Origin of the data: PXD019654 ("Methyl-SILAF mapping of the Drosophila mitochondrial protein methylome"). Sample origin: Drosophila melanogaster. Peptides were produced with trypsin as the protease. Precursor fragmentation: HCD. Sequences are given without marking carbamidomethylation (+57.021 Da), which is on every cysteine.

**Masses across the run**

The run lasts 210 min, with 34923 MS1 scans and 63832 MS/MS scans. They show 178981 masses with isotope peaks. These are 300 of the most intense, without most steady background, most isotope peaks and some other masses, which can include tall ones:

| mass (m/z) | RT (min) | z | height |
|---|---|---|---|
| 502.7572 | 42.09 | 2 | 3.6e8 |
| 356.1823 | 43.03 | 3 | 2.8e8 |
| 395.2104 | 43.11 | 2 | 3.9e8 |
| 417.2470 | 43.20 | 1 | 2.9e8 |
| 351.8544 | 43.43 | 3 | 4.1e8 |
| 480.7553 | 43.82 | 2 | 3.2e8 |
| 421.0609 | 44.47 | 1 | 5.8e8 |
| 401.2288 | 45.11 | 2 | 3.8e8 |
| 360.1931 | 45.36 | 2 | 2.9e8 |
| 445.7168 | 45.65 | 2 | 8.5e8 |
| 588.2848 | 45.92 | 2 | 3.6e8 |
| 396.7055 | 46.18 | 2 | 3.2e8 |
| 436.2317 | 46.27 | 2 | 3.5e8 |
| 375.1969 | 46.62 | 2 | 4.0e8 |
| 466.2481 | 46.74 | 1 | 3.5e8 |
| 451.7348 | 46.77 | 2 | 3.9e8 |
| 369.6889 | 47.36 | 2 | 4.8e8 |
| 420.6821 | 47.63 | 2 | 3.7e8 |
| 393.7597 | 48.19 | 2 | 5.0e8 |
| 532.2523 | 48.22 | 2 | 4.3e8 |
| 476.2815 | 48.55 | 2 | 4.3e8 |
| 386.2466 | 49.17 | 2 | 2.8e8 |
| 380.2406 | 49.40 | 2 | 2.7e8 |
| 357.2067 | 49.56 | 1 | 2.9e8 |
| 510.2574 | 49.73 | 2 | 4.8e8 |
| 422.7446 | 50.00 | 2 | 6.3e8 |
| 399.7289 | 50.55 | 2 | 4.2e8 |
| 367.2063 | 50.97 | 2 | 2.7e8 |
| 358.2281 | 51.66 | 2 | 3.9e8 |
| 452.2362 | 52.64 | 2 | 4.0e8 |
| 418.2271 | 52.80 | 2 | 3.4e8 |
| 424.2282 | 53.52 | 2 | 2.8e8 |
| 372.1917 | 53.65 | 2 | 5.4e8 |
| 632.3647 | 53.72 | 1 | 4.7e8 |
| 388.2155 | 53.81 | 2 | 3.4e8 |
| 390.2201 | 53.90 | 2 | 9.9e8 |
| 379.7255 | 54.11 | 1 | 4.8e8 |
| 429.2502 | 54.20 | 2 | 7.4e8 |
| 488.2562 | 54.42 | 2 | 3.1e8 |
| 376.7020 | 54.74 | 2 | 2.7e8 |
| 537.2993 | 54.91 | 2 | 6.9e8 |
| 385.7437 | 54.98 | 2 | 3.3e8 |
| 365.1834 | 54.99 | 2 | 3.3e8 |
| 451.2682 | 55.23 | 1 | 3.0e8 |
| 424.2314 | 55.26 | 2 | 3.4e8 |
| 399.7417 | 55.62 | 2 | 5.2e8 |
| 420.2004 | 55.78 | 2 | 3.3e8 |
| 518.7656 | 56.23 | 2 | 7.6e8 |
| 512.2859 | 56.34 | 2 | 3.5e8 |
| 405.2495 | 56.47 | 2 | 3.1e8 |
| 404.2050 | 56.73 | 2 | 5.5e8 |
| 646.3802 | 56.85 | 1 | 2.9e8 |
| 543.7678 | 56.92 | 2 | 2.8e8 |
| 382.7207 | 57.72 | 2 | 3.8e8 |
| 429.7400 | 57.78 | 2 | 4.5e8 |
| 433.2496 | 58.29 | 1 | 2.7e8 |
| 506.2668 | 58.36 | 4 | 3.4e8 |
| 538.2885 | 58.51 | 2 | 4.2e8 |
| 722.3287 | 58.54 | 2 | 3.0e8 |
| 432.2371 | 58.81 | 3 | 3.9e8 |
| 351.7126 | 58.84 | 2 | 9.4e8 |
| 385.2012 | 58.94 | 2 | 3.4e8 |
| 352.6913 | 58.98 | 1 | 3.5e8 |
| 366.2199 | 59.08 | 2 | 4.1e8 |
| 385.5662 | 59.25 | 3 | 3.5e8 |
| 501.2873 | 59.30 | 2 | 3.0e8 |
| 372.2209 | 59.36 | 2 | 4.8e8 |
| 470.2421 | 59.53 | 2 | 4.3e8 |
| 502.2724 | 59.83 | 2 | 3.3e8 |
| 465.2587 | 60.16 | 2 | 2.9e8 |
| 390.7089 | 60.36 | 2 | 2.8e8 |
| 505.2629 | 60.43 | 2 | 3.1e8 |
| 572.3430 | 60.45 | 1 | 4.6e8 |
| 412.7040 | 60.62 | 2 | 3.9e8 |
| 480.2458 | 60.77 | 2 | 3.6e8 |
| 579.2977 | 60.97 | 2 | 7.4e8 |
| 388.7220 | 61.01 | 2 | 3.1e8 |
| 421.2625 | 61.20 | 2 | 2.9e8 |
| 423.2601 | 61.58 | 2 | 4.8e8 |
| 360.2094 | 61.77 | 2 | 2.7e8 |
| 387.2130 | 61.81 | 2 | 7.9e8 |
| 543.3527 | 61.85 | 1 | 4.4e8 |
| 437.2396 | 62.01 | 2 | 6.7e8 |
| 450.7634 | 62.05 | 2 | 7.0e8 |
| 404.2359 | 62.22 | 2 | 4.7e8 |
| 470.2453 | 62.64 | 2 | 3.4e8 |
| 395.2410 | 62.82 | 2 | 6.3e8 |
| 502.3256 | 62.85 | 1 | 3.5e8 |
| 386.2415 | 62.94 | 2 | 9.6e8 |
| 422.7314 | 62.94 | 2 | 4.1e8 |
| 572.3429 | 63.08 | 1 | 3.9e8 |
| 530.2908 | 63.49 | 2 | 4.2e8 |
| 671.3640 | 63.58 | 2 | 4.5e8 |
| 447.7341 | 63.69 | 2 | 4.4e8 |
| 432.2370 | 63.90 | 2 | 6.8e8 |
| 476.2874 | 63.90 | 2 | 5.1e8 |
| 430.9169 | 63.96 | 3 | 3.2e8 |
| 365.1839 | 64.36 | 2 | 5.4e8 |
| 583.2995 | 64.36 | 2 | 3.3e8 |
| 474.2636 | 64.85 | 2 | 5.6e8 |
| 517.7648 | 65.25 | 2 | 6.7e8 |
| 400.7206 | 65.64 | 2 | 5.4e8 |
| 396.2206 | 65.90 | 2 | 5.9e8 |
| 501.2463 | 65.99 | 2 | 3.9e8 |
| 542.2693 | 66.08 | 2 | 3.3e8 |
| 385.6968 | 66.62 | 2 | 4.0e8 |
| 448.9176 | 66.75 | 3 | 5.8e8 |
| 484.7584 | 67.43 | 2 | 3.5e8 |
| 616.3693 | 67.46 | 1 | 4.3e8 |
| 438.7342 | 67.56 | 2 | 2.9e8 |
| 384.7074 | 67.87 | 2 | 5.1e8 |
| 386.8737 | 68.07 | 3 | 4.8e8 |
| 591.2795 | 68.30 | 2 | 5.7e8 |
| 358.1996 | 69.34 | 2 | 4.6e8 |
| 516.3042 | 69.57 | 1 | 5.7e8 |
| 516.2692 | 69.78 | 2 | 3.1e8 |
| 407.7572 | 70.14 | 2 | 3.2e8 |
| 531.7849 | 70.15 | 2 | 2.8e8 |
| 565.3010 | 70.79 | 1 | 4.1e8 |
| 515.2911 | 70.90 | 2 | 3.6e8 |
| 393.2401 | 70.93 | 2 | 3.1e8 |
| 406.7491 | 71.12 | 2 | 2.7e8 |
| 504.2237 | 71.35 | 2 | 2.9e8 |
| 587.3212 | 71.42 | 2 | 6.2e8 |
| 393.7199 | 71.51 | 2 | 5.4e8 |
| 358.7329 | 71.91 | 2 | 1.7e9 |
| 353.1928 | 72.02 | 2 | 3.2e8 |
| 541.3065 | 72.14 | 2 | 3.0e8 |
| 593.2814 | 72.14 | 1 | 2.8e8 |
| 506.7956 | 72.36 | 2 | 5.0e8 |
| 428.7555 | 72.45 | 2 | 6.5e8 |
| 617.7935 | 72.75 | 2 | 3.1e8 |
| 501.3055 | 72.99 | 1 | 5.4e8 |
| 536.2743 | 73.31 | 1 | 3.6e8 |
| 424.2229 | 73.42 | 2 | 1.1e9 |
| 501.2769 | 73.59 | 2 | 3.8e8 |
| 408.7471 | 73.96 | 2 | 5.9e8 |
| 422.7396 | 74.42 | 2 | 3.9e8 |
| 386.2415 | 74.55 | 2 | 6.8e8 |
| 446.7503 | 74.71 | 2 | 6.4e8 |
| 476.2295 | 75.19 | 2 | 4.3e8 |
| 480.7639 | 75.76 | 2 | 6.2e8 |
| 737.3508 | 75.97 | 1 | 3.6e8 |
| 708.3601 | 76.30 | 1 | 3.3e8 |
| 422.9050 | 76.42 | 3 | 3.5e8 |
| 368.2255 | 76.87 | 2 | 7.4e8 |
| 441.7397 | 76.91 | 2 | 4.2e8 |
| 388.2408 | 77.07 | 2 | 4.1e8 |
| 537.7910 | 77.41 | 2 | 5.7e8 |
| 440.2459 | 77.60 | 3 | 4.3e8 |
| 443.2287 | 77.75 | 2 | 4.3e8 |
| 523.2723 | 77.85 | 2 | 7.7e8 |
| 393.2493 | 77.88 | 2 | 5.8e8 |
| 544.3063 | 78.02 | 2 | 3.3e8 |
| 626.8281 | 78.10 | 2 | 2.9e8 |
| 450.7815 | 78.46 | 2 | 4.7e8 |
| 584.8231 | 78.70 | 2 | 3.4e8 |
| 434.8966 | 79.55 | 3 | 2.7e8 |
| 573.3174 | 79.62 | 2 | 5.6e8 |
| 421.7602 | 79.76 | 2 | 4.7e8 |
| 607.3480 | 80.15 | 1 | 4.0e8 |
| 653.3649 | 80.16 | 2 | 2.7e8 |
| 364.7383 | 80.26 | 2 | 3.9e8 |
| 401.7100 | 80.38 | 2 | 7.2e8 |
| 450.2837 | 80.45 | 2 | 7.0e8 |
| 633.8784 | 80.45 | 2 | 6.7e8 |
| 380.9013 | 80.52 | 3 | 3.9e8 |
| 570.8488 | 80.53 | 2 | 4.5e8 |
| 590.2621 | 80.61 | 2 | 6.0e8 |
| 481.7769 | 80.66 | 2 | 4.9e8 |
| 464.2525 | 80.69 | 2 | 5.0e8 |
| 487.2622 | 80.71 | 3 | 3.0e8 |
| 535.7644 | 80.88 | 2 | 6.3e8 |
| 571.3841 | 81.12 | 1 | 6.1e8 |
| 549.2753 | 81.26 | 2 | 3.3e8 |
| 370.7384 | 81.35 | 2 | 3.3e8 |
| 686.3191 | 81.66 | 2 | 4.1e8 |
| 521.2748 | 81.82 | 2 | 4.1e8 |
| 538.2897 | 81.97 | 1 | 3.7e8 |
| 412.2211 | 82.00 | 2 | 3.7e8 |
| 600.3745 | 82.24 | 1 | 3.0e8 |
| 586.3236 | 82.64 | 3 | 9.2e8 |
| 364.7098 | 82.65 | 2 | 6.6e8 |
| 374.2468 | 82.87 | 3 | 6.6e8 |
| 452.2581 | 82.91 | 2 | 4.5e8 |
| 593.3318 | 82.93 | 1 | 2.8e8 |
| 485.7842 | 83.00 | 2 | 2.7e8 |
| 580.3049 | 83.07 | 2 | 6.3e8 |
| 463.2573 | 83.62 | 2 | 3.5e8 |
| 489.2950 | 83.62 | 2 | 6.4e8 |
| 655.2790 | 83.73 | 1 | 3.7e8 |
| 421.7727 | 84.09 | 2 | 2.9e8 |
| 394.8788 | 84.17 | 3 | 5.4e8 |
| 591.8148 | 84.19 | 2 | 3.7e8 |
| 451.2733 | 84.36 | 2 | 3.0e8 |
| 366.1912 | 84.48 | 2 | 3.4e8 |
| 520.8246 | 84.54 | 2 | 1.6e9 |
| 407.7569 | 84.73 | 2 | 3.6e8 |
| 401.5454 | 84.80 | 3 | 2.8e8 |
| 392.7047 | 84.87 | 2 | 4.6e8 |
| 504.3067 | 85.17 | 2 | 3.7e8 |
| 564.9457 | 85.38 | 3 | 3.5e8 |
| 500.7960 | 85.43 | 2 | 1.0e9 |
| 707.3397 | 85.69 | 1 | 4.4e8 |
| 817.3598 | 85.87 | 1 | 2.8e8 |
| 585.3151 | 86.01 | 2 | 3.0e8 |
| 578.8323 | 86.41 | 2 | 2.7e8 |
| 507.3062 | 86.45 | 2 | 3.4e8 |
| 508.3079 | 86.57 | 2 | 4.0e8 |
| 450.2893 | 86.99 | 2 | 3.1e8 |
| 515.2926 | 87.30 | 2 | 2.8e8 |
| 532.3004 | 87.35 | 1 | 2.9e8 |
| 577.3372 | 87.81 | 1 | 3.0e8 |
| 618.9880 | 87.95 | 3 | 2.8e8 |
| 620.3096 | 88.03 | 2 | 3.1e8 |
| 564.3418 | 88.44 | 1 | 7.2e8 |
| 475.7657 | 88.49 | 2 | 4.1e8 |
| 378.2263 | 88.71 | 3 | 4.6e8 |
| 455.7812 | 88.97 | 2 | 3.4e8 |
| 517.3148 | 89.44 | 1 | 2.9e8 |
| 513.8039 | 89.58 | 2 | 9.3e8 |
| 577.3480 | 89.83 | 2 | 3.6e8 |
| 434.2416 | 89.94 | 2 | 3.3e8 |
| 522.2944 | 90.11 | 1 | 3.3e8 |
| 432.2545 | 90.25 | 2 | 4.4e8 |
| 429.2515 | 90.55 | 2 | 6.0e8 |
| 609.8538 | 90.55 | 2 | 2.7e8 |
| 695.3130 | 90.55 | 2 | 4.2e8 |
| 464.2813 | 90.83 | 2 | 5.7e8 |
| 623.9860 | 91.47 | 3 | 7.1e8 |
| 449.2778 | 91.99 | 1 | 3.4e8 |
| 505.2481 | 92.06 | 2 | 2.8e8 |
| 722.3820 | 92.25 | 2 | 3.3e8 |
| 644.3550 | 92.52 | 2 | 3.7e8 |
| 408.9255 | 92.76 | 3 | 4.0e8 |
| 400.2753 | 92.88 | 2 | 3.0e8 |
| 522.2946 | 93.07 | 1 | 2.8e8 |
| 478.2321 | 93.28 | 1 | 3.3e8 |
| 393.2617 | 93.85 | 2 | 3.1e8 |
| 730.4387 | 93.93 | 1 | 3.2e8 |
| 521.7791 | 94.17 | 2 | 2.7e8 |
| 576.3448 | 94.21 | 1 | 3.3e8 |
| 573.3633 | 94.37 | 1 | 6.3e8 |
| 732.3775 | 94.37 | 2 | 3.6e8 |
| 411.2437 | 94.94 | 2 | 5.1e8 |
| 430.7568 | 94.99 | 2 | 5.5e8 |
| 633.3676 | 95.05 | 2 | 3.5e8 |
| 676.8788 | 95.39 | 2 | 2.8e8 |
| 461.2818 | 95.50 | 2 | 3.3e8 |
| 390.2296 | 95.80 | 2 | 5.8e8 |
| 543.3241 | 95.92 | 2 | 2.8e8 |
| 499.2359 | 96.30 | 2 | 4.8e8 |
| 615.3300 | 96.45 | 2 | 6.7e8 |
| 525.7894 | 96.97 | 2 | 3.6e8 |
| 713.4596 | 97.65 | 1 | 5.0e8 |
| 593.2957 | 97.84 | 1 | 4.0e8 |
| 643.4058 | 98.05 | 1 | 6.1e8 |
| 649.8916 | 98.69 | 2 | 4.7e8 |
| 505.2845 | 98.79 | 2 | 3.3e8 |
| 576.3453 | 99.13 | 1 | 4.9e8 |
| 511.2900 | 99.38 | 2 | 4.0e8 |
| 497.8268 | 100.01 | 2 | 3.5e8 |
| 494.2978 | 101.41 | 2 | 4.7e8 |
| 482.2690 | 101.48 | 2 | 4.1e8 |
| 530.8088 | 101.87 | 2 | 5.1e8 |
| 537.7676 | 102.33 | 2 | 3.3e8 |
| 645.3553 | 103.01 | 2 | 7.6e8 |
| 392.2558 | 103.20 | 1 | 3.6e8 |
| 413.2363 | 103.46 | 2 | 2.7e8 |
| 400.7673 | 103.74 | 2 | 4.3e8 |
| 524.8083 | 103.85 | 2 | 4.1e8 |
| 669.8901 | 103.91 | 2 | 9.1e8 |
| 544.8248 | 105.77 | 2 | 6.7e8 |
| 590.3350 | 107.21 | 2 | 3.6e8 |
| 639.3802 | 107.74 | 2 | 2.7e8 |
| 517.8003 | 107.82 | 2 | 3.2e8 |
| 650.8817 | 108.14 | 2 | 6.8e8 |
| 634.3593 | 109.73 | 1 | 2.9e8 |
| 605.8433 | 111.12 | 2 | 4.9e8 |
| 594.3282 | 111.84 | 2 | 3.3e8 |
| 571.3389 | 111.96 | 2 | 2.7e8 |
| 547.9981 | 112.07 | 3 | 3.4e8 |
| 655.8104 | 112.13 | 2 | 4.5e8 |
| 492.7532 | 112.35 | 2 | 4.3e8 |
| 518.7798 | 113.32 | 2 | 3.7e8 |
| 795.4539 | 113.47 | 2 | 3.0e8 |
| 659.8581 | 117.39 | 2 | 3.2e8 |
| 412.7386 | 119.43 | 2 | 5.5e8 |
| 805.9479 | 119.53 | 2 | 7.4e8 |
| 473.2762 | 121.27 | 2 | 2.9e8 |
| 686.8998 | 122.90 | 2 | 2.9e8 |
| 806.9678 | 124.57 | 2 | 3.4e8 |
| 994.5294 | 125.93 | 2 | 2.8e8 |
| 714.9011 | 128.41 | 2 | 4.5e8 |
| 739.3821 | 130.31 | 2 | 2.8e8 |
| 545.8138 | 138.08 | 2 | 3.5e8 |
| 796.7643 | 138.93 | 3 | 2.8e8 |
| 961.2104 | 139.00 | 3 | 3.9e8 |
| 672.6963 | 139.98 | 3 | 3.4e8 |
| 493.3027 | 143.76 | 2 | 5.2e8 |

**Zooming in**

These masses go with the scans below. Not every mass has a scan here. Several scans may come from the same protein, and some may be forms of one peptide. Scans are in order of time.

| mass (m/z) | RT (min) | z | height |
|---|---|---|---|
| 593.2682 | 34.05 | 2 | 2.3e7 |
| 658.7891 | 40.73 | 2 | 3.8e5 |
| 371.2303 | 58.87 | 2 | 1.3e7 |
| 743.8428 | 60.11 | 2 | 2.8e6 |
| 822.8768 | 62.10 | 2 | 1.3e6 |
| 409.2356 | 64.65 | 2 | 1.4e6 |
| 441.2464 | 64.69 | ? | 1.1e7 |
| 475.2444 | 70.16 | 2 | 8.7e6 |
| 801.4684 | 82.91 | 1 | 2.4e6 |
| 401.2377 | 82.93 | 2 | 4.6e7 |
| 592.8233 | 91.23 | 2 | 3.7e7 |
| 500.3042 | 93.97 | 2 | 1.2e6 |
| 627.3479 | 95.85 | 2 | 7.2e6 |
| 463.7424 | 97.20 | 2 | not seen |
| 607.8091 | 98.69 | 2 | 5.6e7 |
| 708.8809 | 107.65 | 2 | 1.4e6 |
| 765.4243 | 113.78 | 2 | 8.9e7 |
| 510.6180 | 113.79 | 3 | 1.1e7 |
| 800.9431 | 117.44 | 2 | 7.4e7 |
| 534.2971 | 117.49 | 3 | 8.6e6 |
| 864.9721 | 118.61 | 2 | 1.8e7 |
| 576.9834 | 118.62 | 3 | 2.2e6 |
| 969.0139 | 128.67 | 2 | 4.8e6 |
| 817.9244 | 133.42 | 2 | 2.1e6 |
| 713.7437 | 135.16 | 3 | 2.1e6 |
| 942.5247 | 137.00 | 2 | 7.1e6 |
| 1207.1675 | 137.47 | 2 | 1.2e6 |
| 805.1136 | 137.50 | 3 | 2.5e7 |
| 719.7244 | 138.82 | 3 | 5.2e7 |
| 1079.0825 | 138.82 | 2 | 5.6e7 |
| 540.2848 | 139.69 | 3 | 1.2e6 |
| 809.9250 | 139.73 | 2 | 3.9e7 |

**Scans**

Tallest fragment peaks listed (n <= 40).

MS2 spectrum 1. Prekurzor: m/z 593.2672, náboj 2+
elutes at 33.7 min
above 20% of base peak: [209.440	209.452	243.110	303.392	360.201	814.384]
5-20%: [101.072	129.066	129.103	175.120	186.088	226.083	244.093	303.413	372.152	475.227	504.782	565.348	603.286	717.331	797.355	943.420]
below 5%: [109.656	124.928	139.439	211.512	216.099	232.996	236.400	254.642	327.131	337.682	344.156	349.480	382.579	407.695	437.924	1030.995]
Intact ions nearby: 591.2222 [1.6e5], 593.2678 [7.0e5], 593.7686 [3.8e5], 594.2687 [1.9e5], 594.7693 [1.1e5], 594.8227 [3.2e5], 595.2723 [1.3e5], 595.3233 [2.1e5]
Suggested sequence: GANEPNQDGQR
Confidence: secure, 99%
Protein: 3-hydroxyacyl-CoA dehydrogenase type-2 (scu, O18404)
Peaks accounted for:
- 175.120: y1+
- 360.201: y3+
- 475.227: y4+
- 603.286: y5+
- 717.331: y6+
- 814.384: y7+
- 407.695: y7++
- 943.420: y8+
- 129.066: b2+
- 243.110: b3+
- 372.152: b4+
- 797.355: y7-NH3+
- 226.083: b3-NH3+
- 101.072: a2+
- 344.156: a4+
- 186.088: internal-AN
- 216.099: internal-NE-CO
- 244.093: internal-NE

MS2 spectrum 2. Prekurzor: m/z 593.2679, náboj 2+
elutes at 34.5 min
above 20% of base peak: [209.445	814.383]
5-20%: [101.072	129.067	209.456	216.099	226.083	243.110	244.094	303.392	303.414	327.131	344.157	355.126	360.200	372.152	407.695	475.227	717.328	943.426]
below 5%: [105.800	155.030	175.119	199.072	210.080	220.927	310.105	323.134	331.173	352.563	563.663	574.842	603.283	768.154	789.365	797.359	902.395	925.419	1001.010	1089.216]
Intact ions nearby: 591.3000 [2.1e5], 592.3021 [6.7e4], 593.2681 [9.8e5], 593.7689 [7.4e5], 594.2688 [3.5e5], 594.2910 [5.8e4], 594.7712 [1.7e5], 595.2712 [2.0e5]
Same precursor as scan 1. The peaks in common include scan 1's y1+, y3+, y4+, y5+, y6+, y7+, y7++ and y8+.
Suggested sequence: GANEPNQDGQR
Confidence: secure, 99%
Protein: 3-hydroxyacyl-CoA dehydrogenase type-2 (scu, O18404)
Peaks accounted for:
- 175.119: y1+
- 360.200: y3+
- 475.227: y4+
- 603.283: y5+
- 717.328: y6+
- 814.383: y7+
- 407.695: y7++
- 943.426: y8+
- 129.067: b2+
- 243.110: b3+
- 372.152: b4+
- 797.359: y7-NH3+
- 925.419: y8-H2O+
- 226.083: b3-NH3+
- 355.126: b4-NH3+
- 101.072: a2+
- 344.157: a4+
- 216.099: internal-NE-CO
- 244.094: internal-NE

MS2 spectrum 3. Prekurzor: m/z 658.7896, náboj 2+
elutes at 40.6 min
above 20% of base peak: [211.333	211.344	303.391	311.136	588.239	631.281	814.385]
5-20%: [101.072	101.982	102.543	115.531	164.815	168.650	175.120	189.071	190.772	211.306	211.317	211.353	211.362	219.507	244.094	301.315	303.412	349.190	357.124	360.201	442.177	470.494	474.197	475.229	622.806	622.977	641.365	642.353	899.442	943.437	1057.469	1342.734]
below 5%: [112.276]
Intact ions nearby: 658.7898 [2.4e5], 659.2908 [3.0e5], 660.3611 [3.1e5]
Relative to scan 2, this peptide measures about 131.04 Da heavier. Recurring here: scan 2's y1+, y3+, y4+, y7+ and y8+.
Suggested sequence: MGANEPNQDGQR
Confidence: secure, 99%
Protein: 3-hydroxyacyl-CoA dehydrogenase type-2 (scu, O18404)
Peaks accounted for:
- 175.120: y1+
- 360.201: y3+
- 475.229: y4+
- 814.385: y7+
- 943.437: y8+
- 1057.469: y9+
- 189.071: b2+
- 357.124: b4-NH3+
- 101.072: immonium Q

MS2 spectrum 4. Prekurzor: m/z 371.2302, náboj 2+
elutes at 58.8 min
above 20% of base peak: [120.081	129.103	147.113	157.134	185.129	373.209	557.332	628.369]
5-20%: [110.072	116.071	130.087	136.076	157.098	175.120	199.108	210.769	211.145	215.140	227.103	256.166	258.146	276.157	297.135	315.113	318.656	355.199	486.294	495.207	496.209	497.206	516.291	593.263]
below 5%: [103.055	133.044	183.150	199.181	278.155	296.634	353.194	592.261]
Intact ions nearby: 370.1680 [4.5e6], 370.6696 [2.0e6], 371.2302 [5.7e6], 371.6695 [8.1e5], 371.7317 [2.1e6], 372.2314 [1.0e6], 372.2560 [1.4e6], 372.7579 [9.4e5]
Suggested sequence: LAALPEK
Confidence: secure, 99%
Protein: 3-hydroxyacyl-CoA dehydrogenase type-2 (scu, O18404)
Peaks accounted for:
- 147.113: y1+
- 276.157: y2+
- 373.209: y3+
- 486.294: y4+
- 557.332: y5+
- 628.369: y6+
- 185.129: b2+
- 256.166: b3+
- 129.103: y1-H2O+
- 130.087: y1-NH3+
- 258.146: y2-H2O+
- 355.199: y3-H2O+
- 157.134: a2+
- 183.150: internal-LP-CO
- 199.108: internal-PE-CO
- 211.145: internal-LP
- 227.103: internal-PE

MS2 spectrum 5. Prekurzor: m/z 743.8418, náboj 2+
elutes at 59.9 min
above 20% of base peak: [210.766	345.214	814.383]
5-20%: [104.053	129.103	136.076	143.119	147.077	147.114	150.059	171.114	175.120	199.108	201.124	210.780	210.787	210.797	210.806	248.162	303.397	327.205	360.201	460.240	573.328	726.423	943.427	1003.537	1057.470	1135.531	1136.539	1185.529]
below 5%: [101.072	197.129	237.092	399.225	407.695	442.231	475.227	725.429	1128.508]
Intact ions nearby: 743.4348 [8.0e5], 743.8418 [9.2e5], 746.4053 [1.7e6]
Against scan 3, this peptide measures about 170.10 Da heavier. Shared peaks include that scan's y1+, y3+, y4+, y7+, y8+ and y9+.
Suggested sequence: GLMGANEPNQDGQR
Confidence: secure, 99%
Protein: 3-hydroxyacyl-CoA dehydrogenase type-2 (scu, O18404)
Peaks accounted for:
- 175.120: y1+
- 360.201: y3+
- 475.227: y4+
- 814.383: y7+
- 407.695: y7++
- 943.427: y8+
- 1057.470: y9+
- 1128.508: y10+
- 1185.529: y11+
- 171.114: b2+
- 143.119: a2+
- 101.072: immonium Q
- 104.053: immonium M

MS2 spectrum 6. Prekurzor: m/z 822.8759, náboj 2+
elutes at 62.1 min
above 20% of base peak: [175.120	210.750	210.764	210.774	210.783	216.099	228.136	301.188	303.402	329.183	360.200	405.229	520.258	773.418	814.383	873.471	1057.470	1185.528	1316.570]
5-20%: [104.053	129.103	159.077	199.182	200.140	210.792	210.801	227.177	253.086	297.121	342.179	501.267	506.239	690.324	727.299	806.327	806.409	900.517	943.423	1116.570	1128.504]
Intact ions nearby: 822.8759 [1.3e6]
Against scan 5, this peptide measures about 158.07 Da heavier. Shared peaks include scan 5's y1+, y3+, y7+, y8+, y9+, y10+ and y11+. Shifted by that mass: scan 5's b2+ to 329.183 (b4+ here).
Suggested sequence: SAGLMGANEPNQDGQR
Confidence: secure, 99%
Protein: 3-hydroxyacyl-CoA dehydrogenase type-2 (scu, O18404)
Peaks accounted for:
- 175.120: y1+
- 360.200: y3+
- 814.383: y7+
- 943.423: y8+
- 1057.470: y9+
- 1128.504: y10+
- 1185.528: y11+
- 1316.570: y12+
- 159.077: b2+
- 216.099: b3+
- 329.183: b4+
- 301.188: a4+
- 104.053: immonium M

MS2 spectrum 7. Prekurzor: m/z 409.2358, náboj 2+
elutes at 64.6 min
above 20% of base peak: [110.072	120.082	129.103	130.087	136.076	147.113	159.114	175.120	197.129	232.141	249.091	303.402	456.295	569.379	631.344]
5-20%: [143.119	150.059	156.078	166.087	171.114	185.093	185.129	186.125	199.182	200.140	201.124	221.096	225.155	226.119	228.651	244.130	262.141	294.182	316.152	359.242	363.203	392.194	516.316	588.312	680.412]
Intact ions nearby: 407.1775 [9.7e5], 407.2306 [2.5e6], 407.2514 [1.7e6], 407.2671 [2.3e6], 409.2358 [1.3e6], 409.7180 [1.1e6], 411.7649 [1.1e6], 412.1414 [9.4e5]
Suggested sequence: M(+15.99)TLPIAR
Confidence: probable, 95%
Protein: 3-hydroxyacyl-CoA dehydrogenase type-2 (scu, O18404)
Peaks accounted for:
- 175.120: y1+
- 359.242: y3+
- 456.295: y4+
- 228.651: y4++
- 569.379: y5+
- 249.091: b2+
- 185.093: b2-CH4SO+
- 221.096: a2+

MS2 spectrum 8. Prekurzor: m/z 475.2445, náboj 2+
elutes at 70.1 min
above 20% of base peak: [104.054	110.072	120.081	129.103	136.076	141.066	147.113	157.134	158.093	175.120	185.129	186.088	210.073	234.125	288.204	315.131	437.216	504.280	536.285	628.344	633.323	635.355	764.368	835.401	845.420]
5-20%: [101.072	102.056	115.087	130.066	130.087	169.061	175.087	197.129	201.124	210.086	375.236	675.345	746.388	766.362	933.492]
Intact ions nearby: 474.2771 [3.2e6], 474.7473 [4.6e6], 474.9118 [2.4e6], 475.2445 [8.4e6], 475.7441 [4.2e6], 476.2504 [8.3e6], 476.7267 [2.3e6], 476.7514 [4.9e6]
Suggested sequence: NAEVVFDR
Confidence: secure, 99%
Protein: IP20449p (CG8021-RA, B3DNE9)
Peaks accounted for:
- 175.120: y1+
- 437.216: y3+
- 536.285: y4+
- 635.355: y5+
- 186.088: b2+
- 315.131: b3+
- 746.388: y6-H2O+
- 169.061: b2-NH3+
- 158.093: a2+
- 102.056: immonium E
- 120.081: immonium F

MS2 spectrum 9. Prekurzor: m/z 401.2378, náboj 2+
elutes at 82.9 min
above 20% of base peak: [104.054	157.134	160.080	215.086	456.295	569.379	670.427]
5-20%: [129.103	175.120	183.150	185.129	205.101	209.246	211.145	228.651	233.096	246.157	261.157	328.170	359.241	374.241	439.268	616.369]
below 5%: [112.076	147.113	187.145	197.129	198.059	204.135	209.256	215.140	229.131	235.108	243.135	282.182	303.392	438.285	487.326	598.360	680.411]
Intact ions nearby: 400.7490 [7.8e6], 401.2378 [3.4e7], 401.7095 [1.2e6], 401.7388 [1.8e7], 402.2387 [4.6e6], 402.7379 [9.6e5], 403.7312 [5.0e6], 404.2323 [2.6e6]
Relative to scan 7, the neutral mass is about 16.00 Da lighter. Shared peaks include scan 7's y1+, y3+, y4+, y4++ and y5+. Moved by the same mass: that scan's b2+ to 233.096.
Suggested sequence: MTLPIAR
Confidence: secure, 99%
Protein: 3-hydroxyacyl-CoA dehydrogenase type-2 (scu, O18404)
Peaks accounted for:
- 175.120: y1+
- 246.157: y2+
- 359.241: y3+
- 456.295: y4+
- 228.651: y4++
- 569.379: y5+
- 670.427: y6+
- 233.096: b2+
- 229.131: y2-NH3+
- 438.285: y4-H2O+
- 439.268: y4-NH3+
- 215.086: b2-H2O+
- 328.170: b3-H2O+
- 205.101: a2+
- 157.134: internal-IA-CO
- 183.150: internal-LP-CO
- 185.129: internal-IA
- 187.145: internal-TL-CO
- 197.129: internal-TL-H2O
- 211.145: internal-LP
- 215.140: internal-TL
- 282.182: internal-PIA
- 104.054: immonium M

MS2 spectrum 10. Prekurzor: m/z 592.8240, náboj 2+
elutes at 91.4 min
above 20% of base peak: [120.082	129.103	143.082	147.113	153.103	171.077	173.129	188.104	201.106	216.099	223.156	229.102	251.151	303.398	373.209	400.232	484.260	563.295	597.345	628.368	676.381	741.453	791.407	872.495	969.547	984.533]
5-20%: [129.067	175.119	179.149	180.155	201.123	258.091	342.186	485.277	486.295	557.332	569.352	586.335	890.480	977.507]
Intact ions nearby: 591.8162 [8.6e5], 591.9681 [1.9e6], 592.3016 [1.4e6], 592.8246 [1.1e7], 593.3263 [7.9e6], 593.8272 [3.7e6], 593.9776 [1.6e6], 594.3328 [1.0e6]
Against scan 4, this peptide measures about 443.19 Da heavier. Shared peaks include that scan's y1+, y3+, y4+, y5+ and y6+.
Suggested sequence: NTPMLAALPEK
Confidence: secure, 99%
Protein: 3-hydroxyacyl-CoA dehydrogenase type-2 (scu, O18404)
Peaks accounted for:
- 147.113: y1+
- 373.209: y3+
- 486.295: y4+
- 557.332: y5+
- 628.368: y6+
- 741.453: y7+
- 872.495: y8+
- 969.547: y9+
- 485.277: y9++
- 216.099: b2+
- 129.103: y1-H2O+
- 188.104: a2+
- 342.186: internal-PML
- 484.260: internal-PMLAA
- 597.345: internal-PMLAAL

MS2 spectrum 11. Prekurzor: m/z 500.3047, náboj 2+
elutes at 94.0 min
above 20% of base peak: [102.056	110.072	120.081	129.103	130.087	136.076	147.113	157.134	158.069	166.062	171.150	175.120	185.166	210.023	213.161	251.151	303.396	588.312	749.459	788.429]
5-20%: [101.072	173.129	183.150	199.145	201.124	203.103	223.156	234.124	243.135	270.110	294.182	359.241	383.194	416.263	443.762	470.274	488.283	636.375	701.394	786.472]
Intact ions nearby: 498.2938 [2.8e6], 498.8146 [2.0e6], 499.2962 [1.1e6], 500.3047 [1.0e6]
Suggested sequence: IHLTAGLFK
Confidence: secure, 99%
Protein: Putative hydroxypyruvate isomerase (Gip, P36951)
Peaks accounted for:
- 147.113: y1+
- 294.182: y2+
- 636.375: y6+
- 749.459: y7+
- 443.762: y8++
- 251.151: b2+
- 129.103: y1-H2O+
- 130.087: y1-NH3+
- 223.156: a2+
- 110.072: immonium H
- 120.081: immonium F

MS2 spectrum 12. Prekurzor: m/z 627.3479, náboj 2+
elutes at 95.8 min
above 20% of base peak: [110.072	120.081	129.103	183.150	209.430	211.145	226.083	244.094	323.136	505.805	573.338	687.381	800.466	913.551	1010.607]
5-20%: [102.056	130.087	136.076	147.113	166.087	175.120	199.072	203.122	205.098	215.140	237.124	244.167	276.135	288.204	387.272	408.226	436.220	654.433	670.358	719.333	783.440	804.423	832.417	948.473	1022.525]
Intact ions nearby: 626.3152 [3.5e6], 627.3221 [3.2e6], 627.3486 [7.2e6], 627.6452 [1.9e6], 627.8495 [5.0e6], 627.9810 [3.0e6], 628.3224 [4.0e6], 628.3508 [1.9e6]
Suggested sequence: ENPLLNGEVIR
Confidence: secure, 99%
Protein: 3-hydroxyacyl-CoA dehydrogenase type-2 (scu, O18404)
Peaks accounted for:
- 175.120: y1+
- 288.204: y2+
- 387.272: y3+
- 573.338: y5+
- 687.381: y6+
- 800.466: y7+
- 913.551: y8+
- 1010.607: y9+
- 505.805: y9++
- 244.094: b2+
- 670.358: y6-NH3+
- 783.440: y7-NH3+
- 226.083: b2-H2O+
- 323.136: b3-H2O+
- 436.220: b4-H2O+
- 948.473: b9-H2O+
- 102.056: a1+
- 183.150: internal-PL-CO
- 211.145: internal-PL

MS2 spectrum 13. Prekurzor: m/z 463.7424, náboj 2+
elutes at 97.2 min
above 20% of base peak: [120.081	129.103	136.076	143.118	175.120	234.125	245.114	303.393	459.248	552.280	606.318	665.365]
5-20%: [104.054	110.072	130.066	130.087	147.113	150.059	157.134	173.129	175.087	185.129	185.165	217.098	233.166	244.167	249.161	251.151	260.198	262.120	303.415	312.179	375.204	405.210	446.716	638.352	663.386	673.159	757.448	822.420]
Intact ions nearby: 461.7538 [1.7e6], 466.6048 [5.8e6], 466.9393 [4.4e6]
Suggested sequence: NFLFTER
Confidence: probable, 90%
Protein: Putative hydroxypyruvate isomerase (Gip, P36951)
Peaks accounted for:
- 175.120: y1+
- 405.210: y3+
- 552.280: y4+
- 665.365: y5+
- 262.120: b2+
- 375.204: b3+
- 234.125: a2+
- 120.081: immonium F

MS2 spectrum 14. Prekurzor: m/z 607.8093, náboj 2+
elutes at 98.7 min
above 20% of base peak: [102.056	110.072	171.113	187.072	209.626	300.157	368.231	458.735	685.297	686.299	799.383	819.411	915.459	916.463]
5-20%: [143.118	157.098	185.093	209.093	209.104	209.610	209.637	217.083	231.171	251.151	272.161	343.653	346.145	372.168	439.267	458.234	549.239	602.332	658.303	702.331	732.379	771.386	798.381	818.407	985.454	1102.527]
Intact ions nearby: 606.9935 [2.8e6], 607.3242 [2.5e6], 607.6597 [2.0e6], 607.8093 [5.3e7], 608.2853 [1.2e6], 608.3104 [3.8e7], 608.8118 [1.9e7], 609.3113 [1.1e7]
Suggested sequence: LGEPSEYAHLV
Confidence: secure, 99%
Protein: 3-hydroxyacyl-CoA dehydrogenase type-2 (scu, O18404)
Peaks accounted for:
- 231.171: y2+
- 368.231: y3+
- 439.267: y4+
- 602.332: y5+
- 818.407: y7+
- 915.459: y8+
- 458.234: y8++
- 171.113: b2+
- 300.157: b3+
- 143.118: a2+
- 272.161: a3+
- 372.168: internal-YAH
- 685.297: internal-PSEYAH
- 102.056: immonium E
- 110.072: immonium H

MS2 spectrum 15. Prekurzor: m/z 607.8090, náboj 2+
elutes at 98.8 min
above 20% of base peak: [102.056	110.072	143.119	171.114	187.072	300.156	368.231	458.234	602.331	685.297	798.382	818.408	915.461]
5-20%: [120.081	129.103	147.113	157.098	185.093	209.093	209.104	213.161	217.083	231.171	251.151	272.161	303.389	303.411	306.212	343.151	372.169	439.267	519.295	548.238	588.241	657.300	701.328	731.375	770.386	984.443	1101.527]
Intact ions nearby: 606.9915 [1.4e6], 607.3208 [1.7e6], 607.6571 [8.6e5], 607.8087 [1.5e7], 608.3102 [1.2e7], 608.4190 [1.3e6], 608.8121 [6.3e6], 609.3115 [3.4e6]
Same precursor as scan 14 and at about the same time. Recurring here: scan 14's b3+, y2+, y3+, y4+, y5+, y7+, y8+ and y8++.
Suggested sequence: LGEPSEYAHLV
Confidence: secure, 99%
Protein: 3-hydroxyacyl-CoA dehydrogenase type-2 (scu, O18404)
Peaks accounted for:
- 231.171: y2+
- 368.231: y3+
- 439.267: y4+
- 602.331: y5+
- 731.375: y6+
- 818.408: y7+
- 915.461: y8+
- 458.234: y8++
- 1101.527: y10+
- 171.114: b2+
- 300.156: b3+
- 984.443: b9+
- 213.161: y2-H2O+
- 143.119: a2+
- 272.161: a3+
- 157.098: internal-PS-CO
- 185.093: internal-PS
- 187.072: internal-GE
- 209.104: internal-AH
- 217.083: internal-SE
- 251.151: internal-HL
- 372.169: internal-YAH
- 548.238: internal-PSEYA
- 685.297: internal-PSEYAH
- 102.056: immonium E
- 110.072: immonium H

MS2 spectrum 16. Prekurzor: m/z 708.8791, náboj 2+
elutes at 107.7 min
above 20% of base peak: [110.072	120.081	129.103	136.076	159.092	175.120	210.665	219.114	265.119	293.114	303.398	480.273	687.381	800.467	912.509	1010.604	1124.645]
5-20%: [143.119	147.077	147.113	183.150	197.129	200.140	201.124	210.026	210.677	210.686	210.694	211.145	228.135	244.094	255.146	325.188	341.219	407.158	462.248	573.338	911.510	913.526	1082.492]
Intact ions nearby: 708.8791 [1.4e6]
Against scan 12, this peptide measures about 163.06 Da heavier. Recurring here: scan 12's y1+, y5+, y6+, y7+ and y9+. Moved by the same mass: that scan's b2+ to 407.158 (b3+ here).
Suggested sequence: YENPLLNGEVIR
Confidence: secure, 99%
Protein: 3-hydroxyacyl-CoA dehydrogenase type-2 (scu, O18404)
Peaks accounted for:
- 175.120: y1+
- 573.338: y5+
- 687.381: y6+
- 800.467: y7+
- 1010.604: y9+
- 1124.645: y10+
- 293.114: b2+
- 407.158: b3+
- 265.119: a2+
- 325.188: internal-NPL
- 341.219: internal-LLN
- 136.076: immonium Y

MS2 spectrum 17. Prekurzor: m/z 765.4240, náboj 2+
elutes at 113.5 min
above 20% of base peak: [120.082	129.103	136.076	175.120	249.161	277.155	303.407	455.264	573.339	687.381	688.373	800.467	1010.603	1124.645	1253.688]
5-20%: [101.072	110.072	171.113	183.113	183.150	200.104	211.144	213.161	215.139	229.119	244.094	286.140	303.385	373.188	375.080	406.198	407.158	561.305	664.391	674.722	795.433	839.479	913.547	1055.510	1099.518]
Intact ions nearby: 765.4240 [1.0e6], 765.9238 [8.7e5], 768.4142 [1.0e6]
Against scan 16, the neutral mass is about 113.09 Da heavier. The peaks in common include scan 16's y1+, y5+, y6+, y7+, y9+ and y10+. Moved by the same mass: that scan's b2+ to 406.198 (b3+ here).
Suggested sequence: IYENPLLNGEVIR
Confidence: secure, 99%
Protein: 3-hydroxyacyl-CoA dehydrogenase type-2 (scu, O18404)
Peaks accounted for:
- 175.120: y1+
- 573.339: y5+
- 687.381: y6+
- 800.467: y7+
- 913.547: y8+
- 1010.603: y9+
- 1124.645: y10+
- 1253.688: y11+
- 277.155: b2+
- 406.198: b3+
- 249.161: a2+
- 183.150: internal-PL-CO
- 211.144: internal-PL
- 213.161: internal-VI
- 229.119: internal-EV
- 244.094: internal-EN
- 286.140: internal-GEV
- 407.158: internal-YEN
- 136.076: immonium Y

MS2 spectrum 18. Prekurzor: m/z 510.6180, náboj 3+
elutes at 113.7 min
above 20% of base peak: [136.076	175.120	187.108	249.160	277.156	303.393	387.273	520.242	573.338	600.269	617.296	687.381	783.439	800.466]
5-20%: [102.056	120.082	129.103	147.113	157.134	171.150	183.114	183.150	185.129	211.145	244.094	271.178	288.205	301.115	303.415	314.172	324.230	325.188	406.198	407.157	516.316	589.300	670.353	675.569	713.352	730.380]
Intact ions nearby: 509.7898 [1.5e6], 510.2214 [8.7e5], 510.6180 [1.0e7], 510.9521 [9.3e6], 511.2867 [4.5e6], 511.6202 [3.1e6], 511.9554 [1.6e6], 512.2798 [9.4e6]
Same neutral mass as scan 17, in a different charge state and at about the same time. The peaks in common include scan 17's b2+, b3+, y1+, y5+, y6+ and y7+.
Suggested sequence: IYENPLLNGEVIR
Confidence: secure, 99%
Protein: 3-hydroxyacyl-CoA dehydrogenase type-2 (scu, O18404)
Peaks accounted for:
- 175.120: y1+
- 288.205: y2+
- 387.273: y3+
- 516.316: y4+
- 573.338: y5+
- 687.381: y6+
- 800.466: y7+
- 277.156: b2+
- 406.198: b3+
- 520.242: b4+
- 617.296: b5+
- 730.380: b6+
- 271.178: y2-NH3+
- 670.353: y6-NH3+
- 783.439: y7-NH3+
- 600.269: b5-NH3+
- 713.352: b6-NH3+
- 249.160: a2+
- 589.300: a5+
- 183.150: internal-PL-CO
- 211.145: internal-PL
- 244.094: internal-EN
- 301.115: internal-NGE
- 324.230: internal-PLL
- 325.188: internal-NPL
- 407.157: internal-YEN
- 102.056: immonium E
- 136.076: immonium Y

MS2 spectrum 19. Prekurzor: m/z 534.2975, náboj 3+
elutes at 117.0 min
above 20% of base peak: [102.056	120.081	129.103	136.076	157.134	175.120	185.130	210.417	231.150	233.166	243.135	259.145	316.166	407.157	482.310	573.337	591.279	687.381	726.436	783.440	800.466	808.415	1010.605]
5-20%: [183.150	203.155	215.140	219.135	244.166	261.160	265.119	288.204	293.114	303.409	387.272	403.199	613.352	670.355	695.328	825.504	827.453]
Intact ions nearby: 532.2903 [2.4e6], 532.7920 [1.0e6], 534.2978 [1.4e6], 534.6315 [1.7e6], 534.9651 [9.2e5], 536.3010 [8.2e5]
Against scan 17, this peptide measures about 71.04 Da heavier. The peaks in common include scan 17's y1+, y5+, y6+, y7+ and y9+.
Suggested sequence: AIYENPLLNGEVIR
Confidence: secure, 99%
Protein: 3-hydroxyacyl-CoA dehydrogenase type-2 (scu, O18404)
Peaks accounted for:
- 175.120: y1+
- 288.204: y2+
- 387.272: y3+
- 573.337: y5+
- 687.381: y6+
- 800.466: y7+
- 1010.605: y9+
- 185.130: b2+
- 591.279: b5+
- 670.355: y6-NH3+
- 783.440: y7-NH3+
- 157.134: a2+
- 265.119: internal-YE-CO
- 293.114: internal-YE
- 407.157: internal-YEN
- 102.056: immonium E
- 136.076: immonium Y

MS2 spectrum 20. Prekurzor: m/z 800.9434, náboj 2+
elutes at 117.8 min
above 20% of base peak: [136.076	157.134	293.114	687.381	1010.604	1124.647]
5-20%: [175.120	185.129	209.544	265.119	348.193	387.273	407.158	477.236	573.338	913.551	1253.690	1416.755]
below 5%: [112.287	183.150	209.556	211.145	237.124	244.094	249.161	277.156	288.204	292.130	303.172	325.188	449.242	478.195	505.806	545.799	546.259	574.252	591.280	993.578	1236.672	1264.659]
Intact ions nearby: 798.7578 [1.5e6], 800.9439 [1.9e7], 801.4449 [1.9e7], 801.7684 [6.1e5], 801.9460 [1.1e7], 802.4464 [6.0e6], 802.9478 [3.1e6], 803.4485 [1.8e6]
The same neutral mass as scan 19, at another charge. The peaks in common include scan 19's b2+, b5+, y1+, y2+, y3+, y5+, y6+ and y9+.
Suggested sequence: AIYENPLLNGEVIR
Confidence: secure, 99%
Protein: 3-hydroxyacyl-CoA dehydrogenase type-2 (scu, O18404)
Peaks accounted for:
- 175.120: y1+
- 288.204: y2+
- 387.273: y3+
- 573.338: y5+
- 687.381: y6+
- 913.551: y8+
- 1010.604: y9+
- 505.806: y9++
- 1124.647: y10+
- 1253.690: y11+
- 1416.755: y12+
- 185.129: b2+
- 348.193: b3+
- 477.236: b4+
- 591.280: b5+
- 993.578: y9-NH3+
- 1236.672: y11-NH3+
- 574.252: b5-NH3+
- 157.134: a2+
- 449.242: a4+
- 183.150: internal-PL-CO
- 211.145: internal-PL
- 244.094: internal-EN
- 249.161: internal-IY-CO
- 265.119: internal-YE-CO
- 277.156: internal-IY
- 293.114: internal-YE
- 325.188: internal-NPL
- 407.158: internal-YEN
- 136.076: immonium Y

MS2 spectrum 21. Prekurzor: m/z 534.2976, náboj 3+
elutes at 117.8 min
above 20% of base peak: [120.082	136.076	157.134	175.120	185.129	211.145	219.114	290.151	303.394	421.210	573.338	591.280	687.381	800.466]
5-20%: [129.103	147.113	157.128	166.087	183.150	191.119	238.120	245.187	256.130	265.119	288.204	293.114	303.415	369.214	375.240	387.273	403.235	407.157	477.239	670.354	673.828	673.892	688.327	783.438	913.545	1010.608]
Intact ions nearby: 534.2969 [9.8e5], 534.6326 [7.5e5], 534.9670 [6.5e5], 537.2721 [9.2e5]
Same precursor as scan 19. The peaks in common include scan 19's b5+, y1+, y2+, y3+, y5+, y6+, y7+ and y9+.
Suggested sequence: AIYENPLLNGEVIR
Confidence: secure, 99%
Protein: 3-hydroxyacyl-CoA dehydrogenase type-2 (scu, O18404)
Peaks accounted for:
- 175.120: y1+
- 288.204: y2+
- 387.273: y3+
- 573.338: y5+
- 687.381: y6+
- 800.466: y7+
- 913.545: y8+
- 1010.608: y9+
- 185.129: b2+
- 477.239: b4+
- 591.280: b5+
- 688.327: b6+
- 670.354: y6-NH3+
- 783.438: y7-NH3+
- 157.134: a2+
- 183.150: internal-PL-CO
- 211.145: internal-PL
- 265.119: internal-YE-CO
- 293.114: internal-YE
- 407.157: internal-YEN
- 136.076: immonium Y

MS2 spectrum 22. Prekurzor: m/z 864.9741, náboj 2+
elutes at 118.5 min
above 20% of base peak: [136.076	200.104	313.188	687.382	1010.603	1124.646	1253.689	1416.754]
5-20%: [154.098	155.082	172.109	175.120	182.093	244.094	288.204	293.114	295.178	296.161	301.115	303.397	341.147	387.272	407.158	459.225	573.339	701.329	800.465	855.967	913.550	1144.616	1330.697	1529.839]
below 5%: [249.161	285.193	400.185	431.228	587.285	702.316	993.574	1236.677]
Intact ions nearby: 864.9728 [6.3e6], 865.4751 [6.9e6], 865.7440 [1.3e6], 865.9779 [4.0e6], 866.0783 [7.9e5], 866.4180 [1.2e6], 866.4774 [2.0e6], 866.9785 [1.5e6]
Against scan 20, the neutral mass is about 128.06 Da heavier. Recurring here: that scan's y3+, y5+, y6+, y8+, y9+, y10+, y11+ and y12+. Shifted by that mass: scan 20's b2+ to 313.188 (b3+ here).
Suggested sequence: QAIYENPLLNGEVIR
Confidence: secure, 99%
Protein: 3-hydroxyacyl-CoA dehydrogenase type-2 (scu, O18404)
Peaks accounted for:
- 175.120: y1+
- 288.204: y2+
- 387.272: y3+
- 573.339: y5+
- 687.382: y6+
- 800.465: y7+
- 913.550: y8+
- 1010.603: y9+
- 1124.646: y10+
- 1253.689: y11+
- 1416.754: y12+
- 1529.839: y13+
- 200.104: b2+
- 313.188: b3+
- 993.574: y9-NH3+
- 182.093: b2-H2O+
- 295.178: b3-H2O+
- 296.161: b3-NH3+
- 459.225: b4-NH3+
- 587.285: b5-H2O+
- 701.329: b6-H2O+
- 702.316: b6-NH3+
- 172.109: a2+
- 285.193: a3+
- 855.967: precursor-H2O++
- 244.094: internal-EN
- 293.114: internal-YE
- 301.115: internal-NGE
- 341.147: internal-ENP
- 400.185: internal-NGEV
- 407.158: internal-YEN
- 136.076: immonium Y

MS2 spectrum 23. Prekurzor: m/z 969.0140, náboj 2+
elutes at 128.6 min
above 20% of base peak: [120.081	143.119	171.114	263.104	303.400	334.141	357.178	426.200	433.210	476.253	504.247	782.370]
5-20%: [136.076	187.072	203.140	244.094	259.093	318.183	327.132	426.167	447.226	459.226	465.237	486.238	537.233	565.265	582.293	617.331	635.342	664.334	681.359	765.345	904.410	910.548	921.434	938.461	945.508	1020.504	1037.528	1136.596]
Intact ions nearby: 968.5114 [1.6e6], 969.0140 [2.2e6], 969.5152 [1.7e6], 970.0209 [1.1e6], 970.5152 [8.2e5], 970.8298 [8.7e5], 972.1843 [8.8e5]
Suggested sequence: unidentified

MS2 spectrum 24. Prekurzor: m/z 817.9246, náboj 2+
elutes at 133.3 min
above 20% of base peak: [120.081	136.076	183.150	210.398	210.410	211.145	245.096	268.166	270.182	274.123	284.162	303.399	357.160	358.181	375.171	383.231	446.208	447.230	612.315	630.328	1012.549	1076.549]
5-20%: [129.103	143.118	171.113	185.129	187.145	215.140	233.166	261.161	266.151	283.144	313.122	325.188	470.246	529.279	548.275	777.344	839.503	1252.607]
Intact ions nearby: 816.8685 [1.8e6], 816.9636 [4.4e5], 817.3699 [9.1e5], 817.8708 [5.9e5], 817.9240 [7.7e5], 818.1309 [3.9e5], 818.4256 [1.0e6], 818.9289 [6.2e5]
Suggested sequence: ICTIAPGLFNTPM(+15.99)LA
Confidence: probable, 85%
Protein: 3-hydroxyacyl-CoA dehydrogenase type-2 (scu, O18404)
Peaks accounted for:
- 447.230: y4+
- 548.275: y5+
- 1076.549: y10+
- 274.123: b2+
- 375.171: b3+
- 185.129: y2-H2O+
- 383.231: y4-CH4SO+
- 1012.549: y10-CH4SO+
- 357.160: b3-H2O+
- 470.246: b4-H2O+
- 268.166: internal-PGL
- 358.181: internal-PM(+15.99)L
- 446.208: internal-CTIA
- 529.279: internal-PGLFN
- 630.328: internal-PGLFNT
- 120.081: immonium F

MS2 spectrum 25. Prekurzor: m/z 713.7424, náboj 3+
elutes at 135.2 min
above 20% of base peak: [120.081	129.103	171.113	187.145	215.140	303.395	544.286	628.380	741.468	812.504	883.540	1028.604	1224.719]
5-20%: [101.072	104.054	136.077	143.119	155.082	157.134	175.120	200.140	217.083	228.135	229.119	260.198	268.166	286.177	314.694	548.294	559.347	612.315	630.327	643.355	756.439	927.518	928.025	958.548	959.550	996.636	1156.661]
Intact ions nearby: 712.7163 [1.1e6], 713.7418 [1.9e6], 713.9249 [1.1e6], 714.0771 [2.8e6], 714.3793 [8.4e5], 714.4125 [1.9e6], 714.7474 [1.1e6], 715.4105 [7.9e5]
Suggested sequence: TIAPGLFNTPMLAALPEKVR
Confidence: probable, 90%
Protein: 3-hydroxyacyl-CoA dehydrogenase type-2 (scu, O18404)
Peaks accounted for:
- 175.120: y1+
- 628.380: y5+
- 314.694: y5++
- 741.468: y6+
- 812.504: y7+
- 883.540: y8+
- 1224.719: y11+
- 927.518: y17++
- 215.140: b2+
- 286.177: b3+
- 268.166: b3-H2O+
- 187.145: a2+
- 143.119: internal-GL-CO
- 155.082: internal-PG
- 171.113: internal-GL
- 630.327: internal-PGLFNT
- 104.054: immonium M
- 120.081: immonium F
- 928.025: y17++ isotope

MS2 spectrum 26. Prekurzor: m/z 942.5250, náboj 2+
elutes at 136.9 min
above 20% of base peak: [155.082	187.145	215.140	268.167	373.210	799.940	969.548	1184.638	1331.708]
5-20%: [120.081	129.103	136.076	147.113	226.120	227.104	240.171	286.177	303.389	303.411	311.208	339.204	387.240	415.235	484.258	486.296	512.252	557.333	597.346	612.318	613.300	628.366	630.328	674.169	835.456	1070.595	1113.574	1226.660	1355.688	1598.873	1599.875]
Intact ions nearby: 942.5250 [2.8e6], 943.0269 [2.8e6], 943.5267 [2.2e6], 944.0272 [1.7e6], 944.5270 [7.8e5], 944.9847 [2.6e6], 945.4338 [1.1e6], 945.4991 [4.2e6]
Against scan 25, the neutral mass is about 255.17 Da lighter. Recurring here: that scan's b2+ and b3+. Moved by the same mass: scan 25's y5+ to 373.210 (y3+ here), y6+ to 486.296 (y4+ here), y7+ to 557.333 (y5+ here), y8+ to 628.366 (y6+ here), y11+ to 969.548 (y9+ here).
Suggested sequence: TIAPGLFNTPMLAALPEK
Confidence: secure, 99%
Protein: 3-hydroxyacyl-CoA dehydrogenase type-2 (scu, O18404)
Peaks accounted for:
- 147.113: y1+
- 373.210: y3+
- 486.296: y4+
- 557.333: y5+
- 628.366: y6+
- 969.548: y9+
- 1070.595: y10+
- 1184.638: y11+
- 1331.708: y12+
- 1598.873: y15+
- 799.940: y15++
- 835.456: y16++
- 215.140: b2+
- 286.177: b3+
- 129.103: y1-H2O+
- 268.167: b3-H2O+
- 187.145: a2+
- 155.082: internal-PG
- 226.120: internal-APG
- 227.104: internal-PE
- 339.204: internal-IAPG
- 415.235: internal-PGLF
- 484.258: internal-PMLAA
- 597.346: internal-PMLAAL
- 630.328: internal-PGLFNT
- 120.081: immonium F
- 1599.875: y15+ isotope

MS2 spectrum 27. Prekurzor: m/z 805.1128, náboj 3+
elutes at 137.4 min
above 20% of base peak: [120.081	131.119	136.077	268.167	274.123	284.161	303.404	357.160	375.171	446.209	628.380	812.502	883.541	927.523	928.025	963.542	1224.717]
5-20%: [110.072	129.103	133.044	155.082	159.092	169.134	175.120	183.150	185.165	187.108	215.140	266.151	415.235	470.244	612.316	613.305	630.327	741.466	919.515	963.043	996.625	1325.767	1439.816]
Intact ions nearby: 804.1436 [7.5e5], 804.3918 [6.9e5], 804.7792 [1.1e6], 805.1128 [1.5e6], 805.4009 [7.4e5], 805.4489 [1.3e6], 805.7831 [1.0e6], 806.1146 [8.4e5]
Suggested sequence: ICTIAPGLFNTPMLAALPEKVR picked at isotope +1
Confidence: secure, 99%
Protein: 3-hydroxyacyl-CoA dehydrogenase type-2 (scu, O18404)
Peaks accounted for:
- 175.120: y1+
- 628.380: y5+
- 741.466: y6+
- 812.502: y7+
- 883.541: y8+
- 996.625: y9+
- 1224.717: y11+
- 1325.767: y12+
- 1439.816: y13+
- 927.523: y17++
- 963.043: y18++
- 274.123: b2+
- 375.171: b3+
- 357.160: b3-H2O+
- 470.244: b4-H2O+
- 155.082: internal-PG
- 215.140: internal-TI
- 268.167: internal-PGL
- 415.235: internal-PGLF
- 446.209: internal-CTIA
- 630.327: internal-PGLFNT
- 120.081: immonium F
- 133.044: immonium C(cam)
- 928.025: y17++ isotope
- 963.542: y18++ isotope

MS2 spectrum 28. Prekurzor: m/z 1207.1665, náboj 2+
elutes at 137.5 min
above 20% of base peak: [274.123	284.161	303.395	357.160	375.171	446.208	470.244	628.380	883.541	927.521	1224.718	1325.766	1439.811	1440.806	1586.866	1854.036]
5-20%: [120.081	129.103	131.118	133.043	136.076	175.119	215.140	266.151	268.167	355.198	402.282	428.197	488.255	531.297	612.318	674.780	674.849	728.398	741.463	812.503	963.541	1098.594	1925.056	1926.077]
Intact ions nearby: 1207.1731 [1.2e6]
Suggested sequence: ICTIAPGLFNTPMLAALPEKVR picked at isotope +1
Confidence: secure, 99%
Protein: 3-hydroxyacyl-CoA dehydrogenase type-2 (scu, O18404)
Peaks accounted for:
- 175.119: y1+
- 402.282: y3+
- 628.380: y5+
- 741.463: y6+
- 812.503: y7+
- 883.541: y8+
- 1224.718: y11+
- 1325.766: y12+
- 1439.811: y13+
- 1586.866: y14+
- 1854.036: y17+
- 927.521: y17++
- 274.123: b2+
- 375.171: b3+
- 488.255: b4+
- 357.160: b3-H2O+
- 470.244: b4-H2O+
- 215.140: internal-TI
- 268.167: internal-PGL
- 355.198: internal-PEK
- 446.208: internal-CTIA
- 120.081: immonium F
- 133.043: immonium C(cam)
- 1440.806: y13+ isotope

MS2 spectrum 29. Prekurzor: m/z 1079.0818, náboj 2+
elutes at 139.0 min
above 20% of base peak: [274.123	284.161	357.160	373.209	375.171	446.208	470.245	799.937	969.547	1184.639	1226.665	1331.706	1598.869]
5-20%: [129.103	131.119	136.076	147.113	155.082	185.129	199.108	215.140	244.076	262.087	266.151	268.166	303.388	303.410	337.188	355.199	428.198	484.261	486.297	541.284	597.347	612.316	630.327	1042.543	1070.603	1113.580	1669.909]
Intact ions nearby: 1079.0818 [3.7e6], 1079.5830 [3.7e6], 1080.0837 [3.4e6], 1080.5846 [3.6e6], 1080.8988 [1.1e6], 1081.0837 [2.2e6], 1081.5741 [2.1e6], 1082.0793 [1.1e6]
Relative to scan 26, this peptide measures about 273.11 Da heavier. Recurring here: that scan's y3+, y4+, y9+, y10+, y11+, y12+, y15+ and y15++.
Suggested sequence: ICTIAPGLFNTPMLAALPEK
Confidence: secure, 99%
Protein: 3-hydroxyacyl-CoA dehydrogenase type-2 (scu, O18404)
Peaks accounted for:
- 147.113: y1+
- 373.209: y3+
- 486.297: y4+
- 969.547: y9+
- 1070.603: y10+
- 1184.639: y11+
- 1331.706: y12+
- 1598.869: y15+
- 799.937: y15++
- 1669.909: y16+
- 274.123: b2+
- 375.171: b3+
- 129.103: y1-H2O+
- 355.199: y3-H2O+
- 357.160: b3-H2O+
- 470.245: b4-H2O+
- 541.284: b5-H2O+
- 155.082: internal-PG
- 185.129: internal-IA
- 199.108: internal-TP
- 215.140: internal-TI
- 244.076: internal-CT-H2O
- 262.087: internal-CT
- 268.166: internal-PGL
- 446.208: internal-CTIA
- 484.261: internal-PMLAA
- 597.347: internal-PMLAAL
- 630.327: internal-PGLFNT

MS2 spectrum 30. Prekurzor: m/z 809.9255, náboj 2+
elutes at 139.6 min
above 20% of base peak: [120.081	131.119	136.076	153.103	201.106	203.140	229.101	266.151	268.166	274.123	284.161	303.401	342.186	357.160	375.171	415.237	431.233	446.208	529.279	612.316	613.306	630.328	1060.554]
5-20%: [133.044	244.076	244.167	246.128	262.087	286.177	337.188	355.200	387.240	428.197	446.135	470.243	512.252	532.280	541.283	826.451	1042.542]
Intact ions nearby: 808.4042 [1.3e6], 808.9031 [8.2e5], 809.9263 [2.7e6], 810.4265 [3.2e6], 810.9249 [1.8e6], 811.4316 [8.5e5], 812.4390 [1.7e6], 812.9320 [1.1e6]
Compared with scan 24, this peptide measures about 16.00 Da lighter. The peaks in common include that scan's b2+ and b3+. Moved by the same mass: that scan's y4+ to 431.233, y5+ to 532.280, y10+ to 1060.554.
Suggested sequence: ICTIAPGLFNTPMLA
Confidence: secure, 98%
Protein: 3-hydroxyacyl-CoA dehydrogenase type-2 (scu, O18404)
Peaks accounted for:
- 203.140: y2+
- 431.233: y4+
- 532.280: y5+
- 1060.554: y10+
- 274.123: b2+
- 375.171: b3+
- 826.451: b8+
- 1042.542: y10-H2O+
- 357.160: b3-H2O+
- 470.243: b4-H2O+
- 541.283: b5-H2O+
- 246.128: a2+
- 268.166: internal-PGL
- 286.177: internal-TIA
- 342.186: internal-PML
- 415.237: internal-PGLF
- 446.208: internal-CTIA
- 529.279: internal-PGLFN
- 630.328: internal-PGLFNT
- 120.081: immonium F
- 133.044: immonium C(cam)

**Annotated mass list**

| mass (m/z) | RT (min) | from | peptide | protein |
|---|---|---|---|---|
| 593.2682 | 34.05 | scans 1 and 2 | GANEPNQDGQR | scu |
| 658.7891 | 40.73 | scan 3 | MGANEPNQDGQR | scu |
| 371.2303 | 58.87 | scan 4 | LAALPEK | scu |
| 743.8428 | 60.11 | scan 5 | GLMGANEPNQDGQR | scu |
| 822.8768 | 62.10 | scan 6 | SAGLMGANEPNQDGQR | scu |
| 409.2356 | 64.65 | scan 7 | M(+15.99)TLPIAR | scu |
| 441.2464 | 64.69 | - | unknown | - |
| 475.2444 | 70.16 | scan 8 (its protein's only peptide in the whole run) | NAEVVFDR | IP20449p (B3DNE9) (rests on one peptide) |
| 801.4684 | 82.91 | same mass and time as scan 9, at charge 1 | MTLPIAR | scu |
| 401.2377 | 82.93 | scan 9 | MTLPIAR | scu |
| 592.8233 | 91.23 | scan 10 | NTPMLAALPEK | scu |
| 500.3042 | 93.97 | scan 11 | IHLTAGLFK | Gip |
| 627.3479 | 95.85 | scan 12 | ENPLLNGEVIR | scu |
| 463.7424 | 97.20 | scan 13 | NFLFTER | Gip |
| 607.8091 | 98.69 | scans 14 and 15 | LGEPSEYAHLV | scu |
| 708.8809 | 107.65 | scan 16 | YENPLLNGEVIR | scu |
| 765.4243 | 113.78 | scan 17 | IYENPLLNGEVIR | scu |
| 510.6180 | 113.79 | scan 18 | IYENPLLNGEVIR | scu |
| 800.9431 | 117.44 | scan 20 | AIYENPLLNGEVIR | scu |
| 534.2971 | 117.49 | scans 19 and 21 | AIYENPLLNGEVIR | scu |
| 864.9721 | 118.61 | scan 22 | QAIYENPLLNGEVIR | scu |
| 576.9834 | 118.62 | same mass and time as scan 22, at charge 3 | QAIYENPLLNGEVIR | scu |
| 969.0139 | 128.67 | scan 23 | unknown | - |
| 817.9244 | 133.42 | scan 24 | ICTIAPGLFNTPM(+15.99)LA | scu |
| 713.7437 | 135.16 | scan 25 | TIAPGLFNTPMLAALPEKVR | scu |
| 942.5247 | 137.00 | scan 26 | TIAPGLFNTPMLAALPEK | scu |
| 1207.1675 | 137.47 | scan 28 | ICTIAPGLFNTPMLAALPEKVR picked at isotope +1 | scu |
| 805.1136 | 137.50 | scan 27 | ICTIAPGLFNTPMLAALPEKVR picked at isotope +1 | scu |
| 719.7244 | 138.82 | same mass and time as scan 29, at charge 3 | ICTIAPGLFNTPMLAALPEK | scu |
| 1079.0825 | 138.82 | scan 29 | ICTIAPGLFNTPMLAALPEK | scu |
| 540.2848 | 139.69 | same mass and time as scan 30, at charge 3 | ICTIAPGLFNTPMLA | scu |
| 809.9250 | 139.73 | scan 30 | ICTIAPGLFNTPMLA | scu |

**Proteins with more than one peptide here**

- Scans 1, 2, 3, 4, 5, 6, 7, 9, 10, 12, 14, 15, 16, 17, 18, 19, 20, 21, 22, 24, 25, 26, 27, 28, 29 and 30: 18 peptides of 3-hydroxyacyl-CoA dehydrogenase type-2 (scu, O18404). These scans cover residues 126-141, 172-178, 187-208 and 221-246 of its 255 residues.
- Scans 11 and 13: 2 peptides of Putative hydroxypyruvate isomerase (Gip, P36951). These scans cover residues 10-16 and 105-113 of its 264 residues.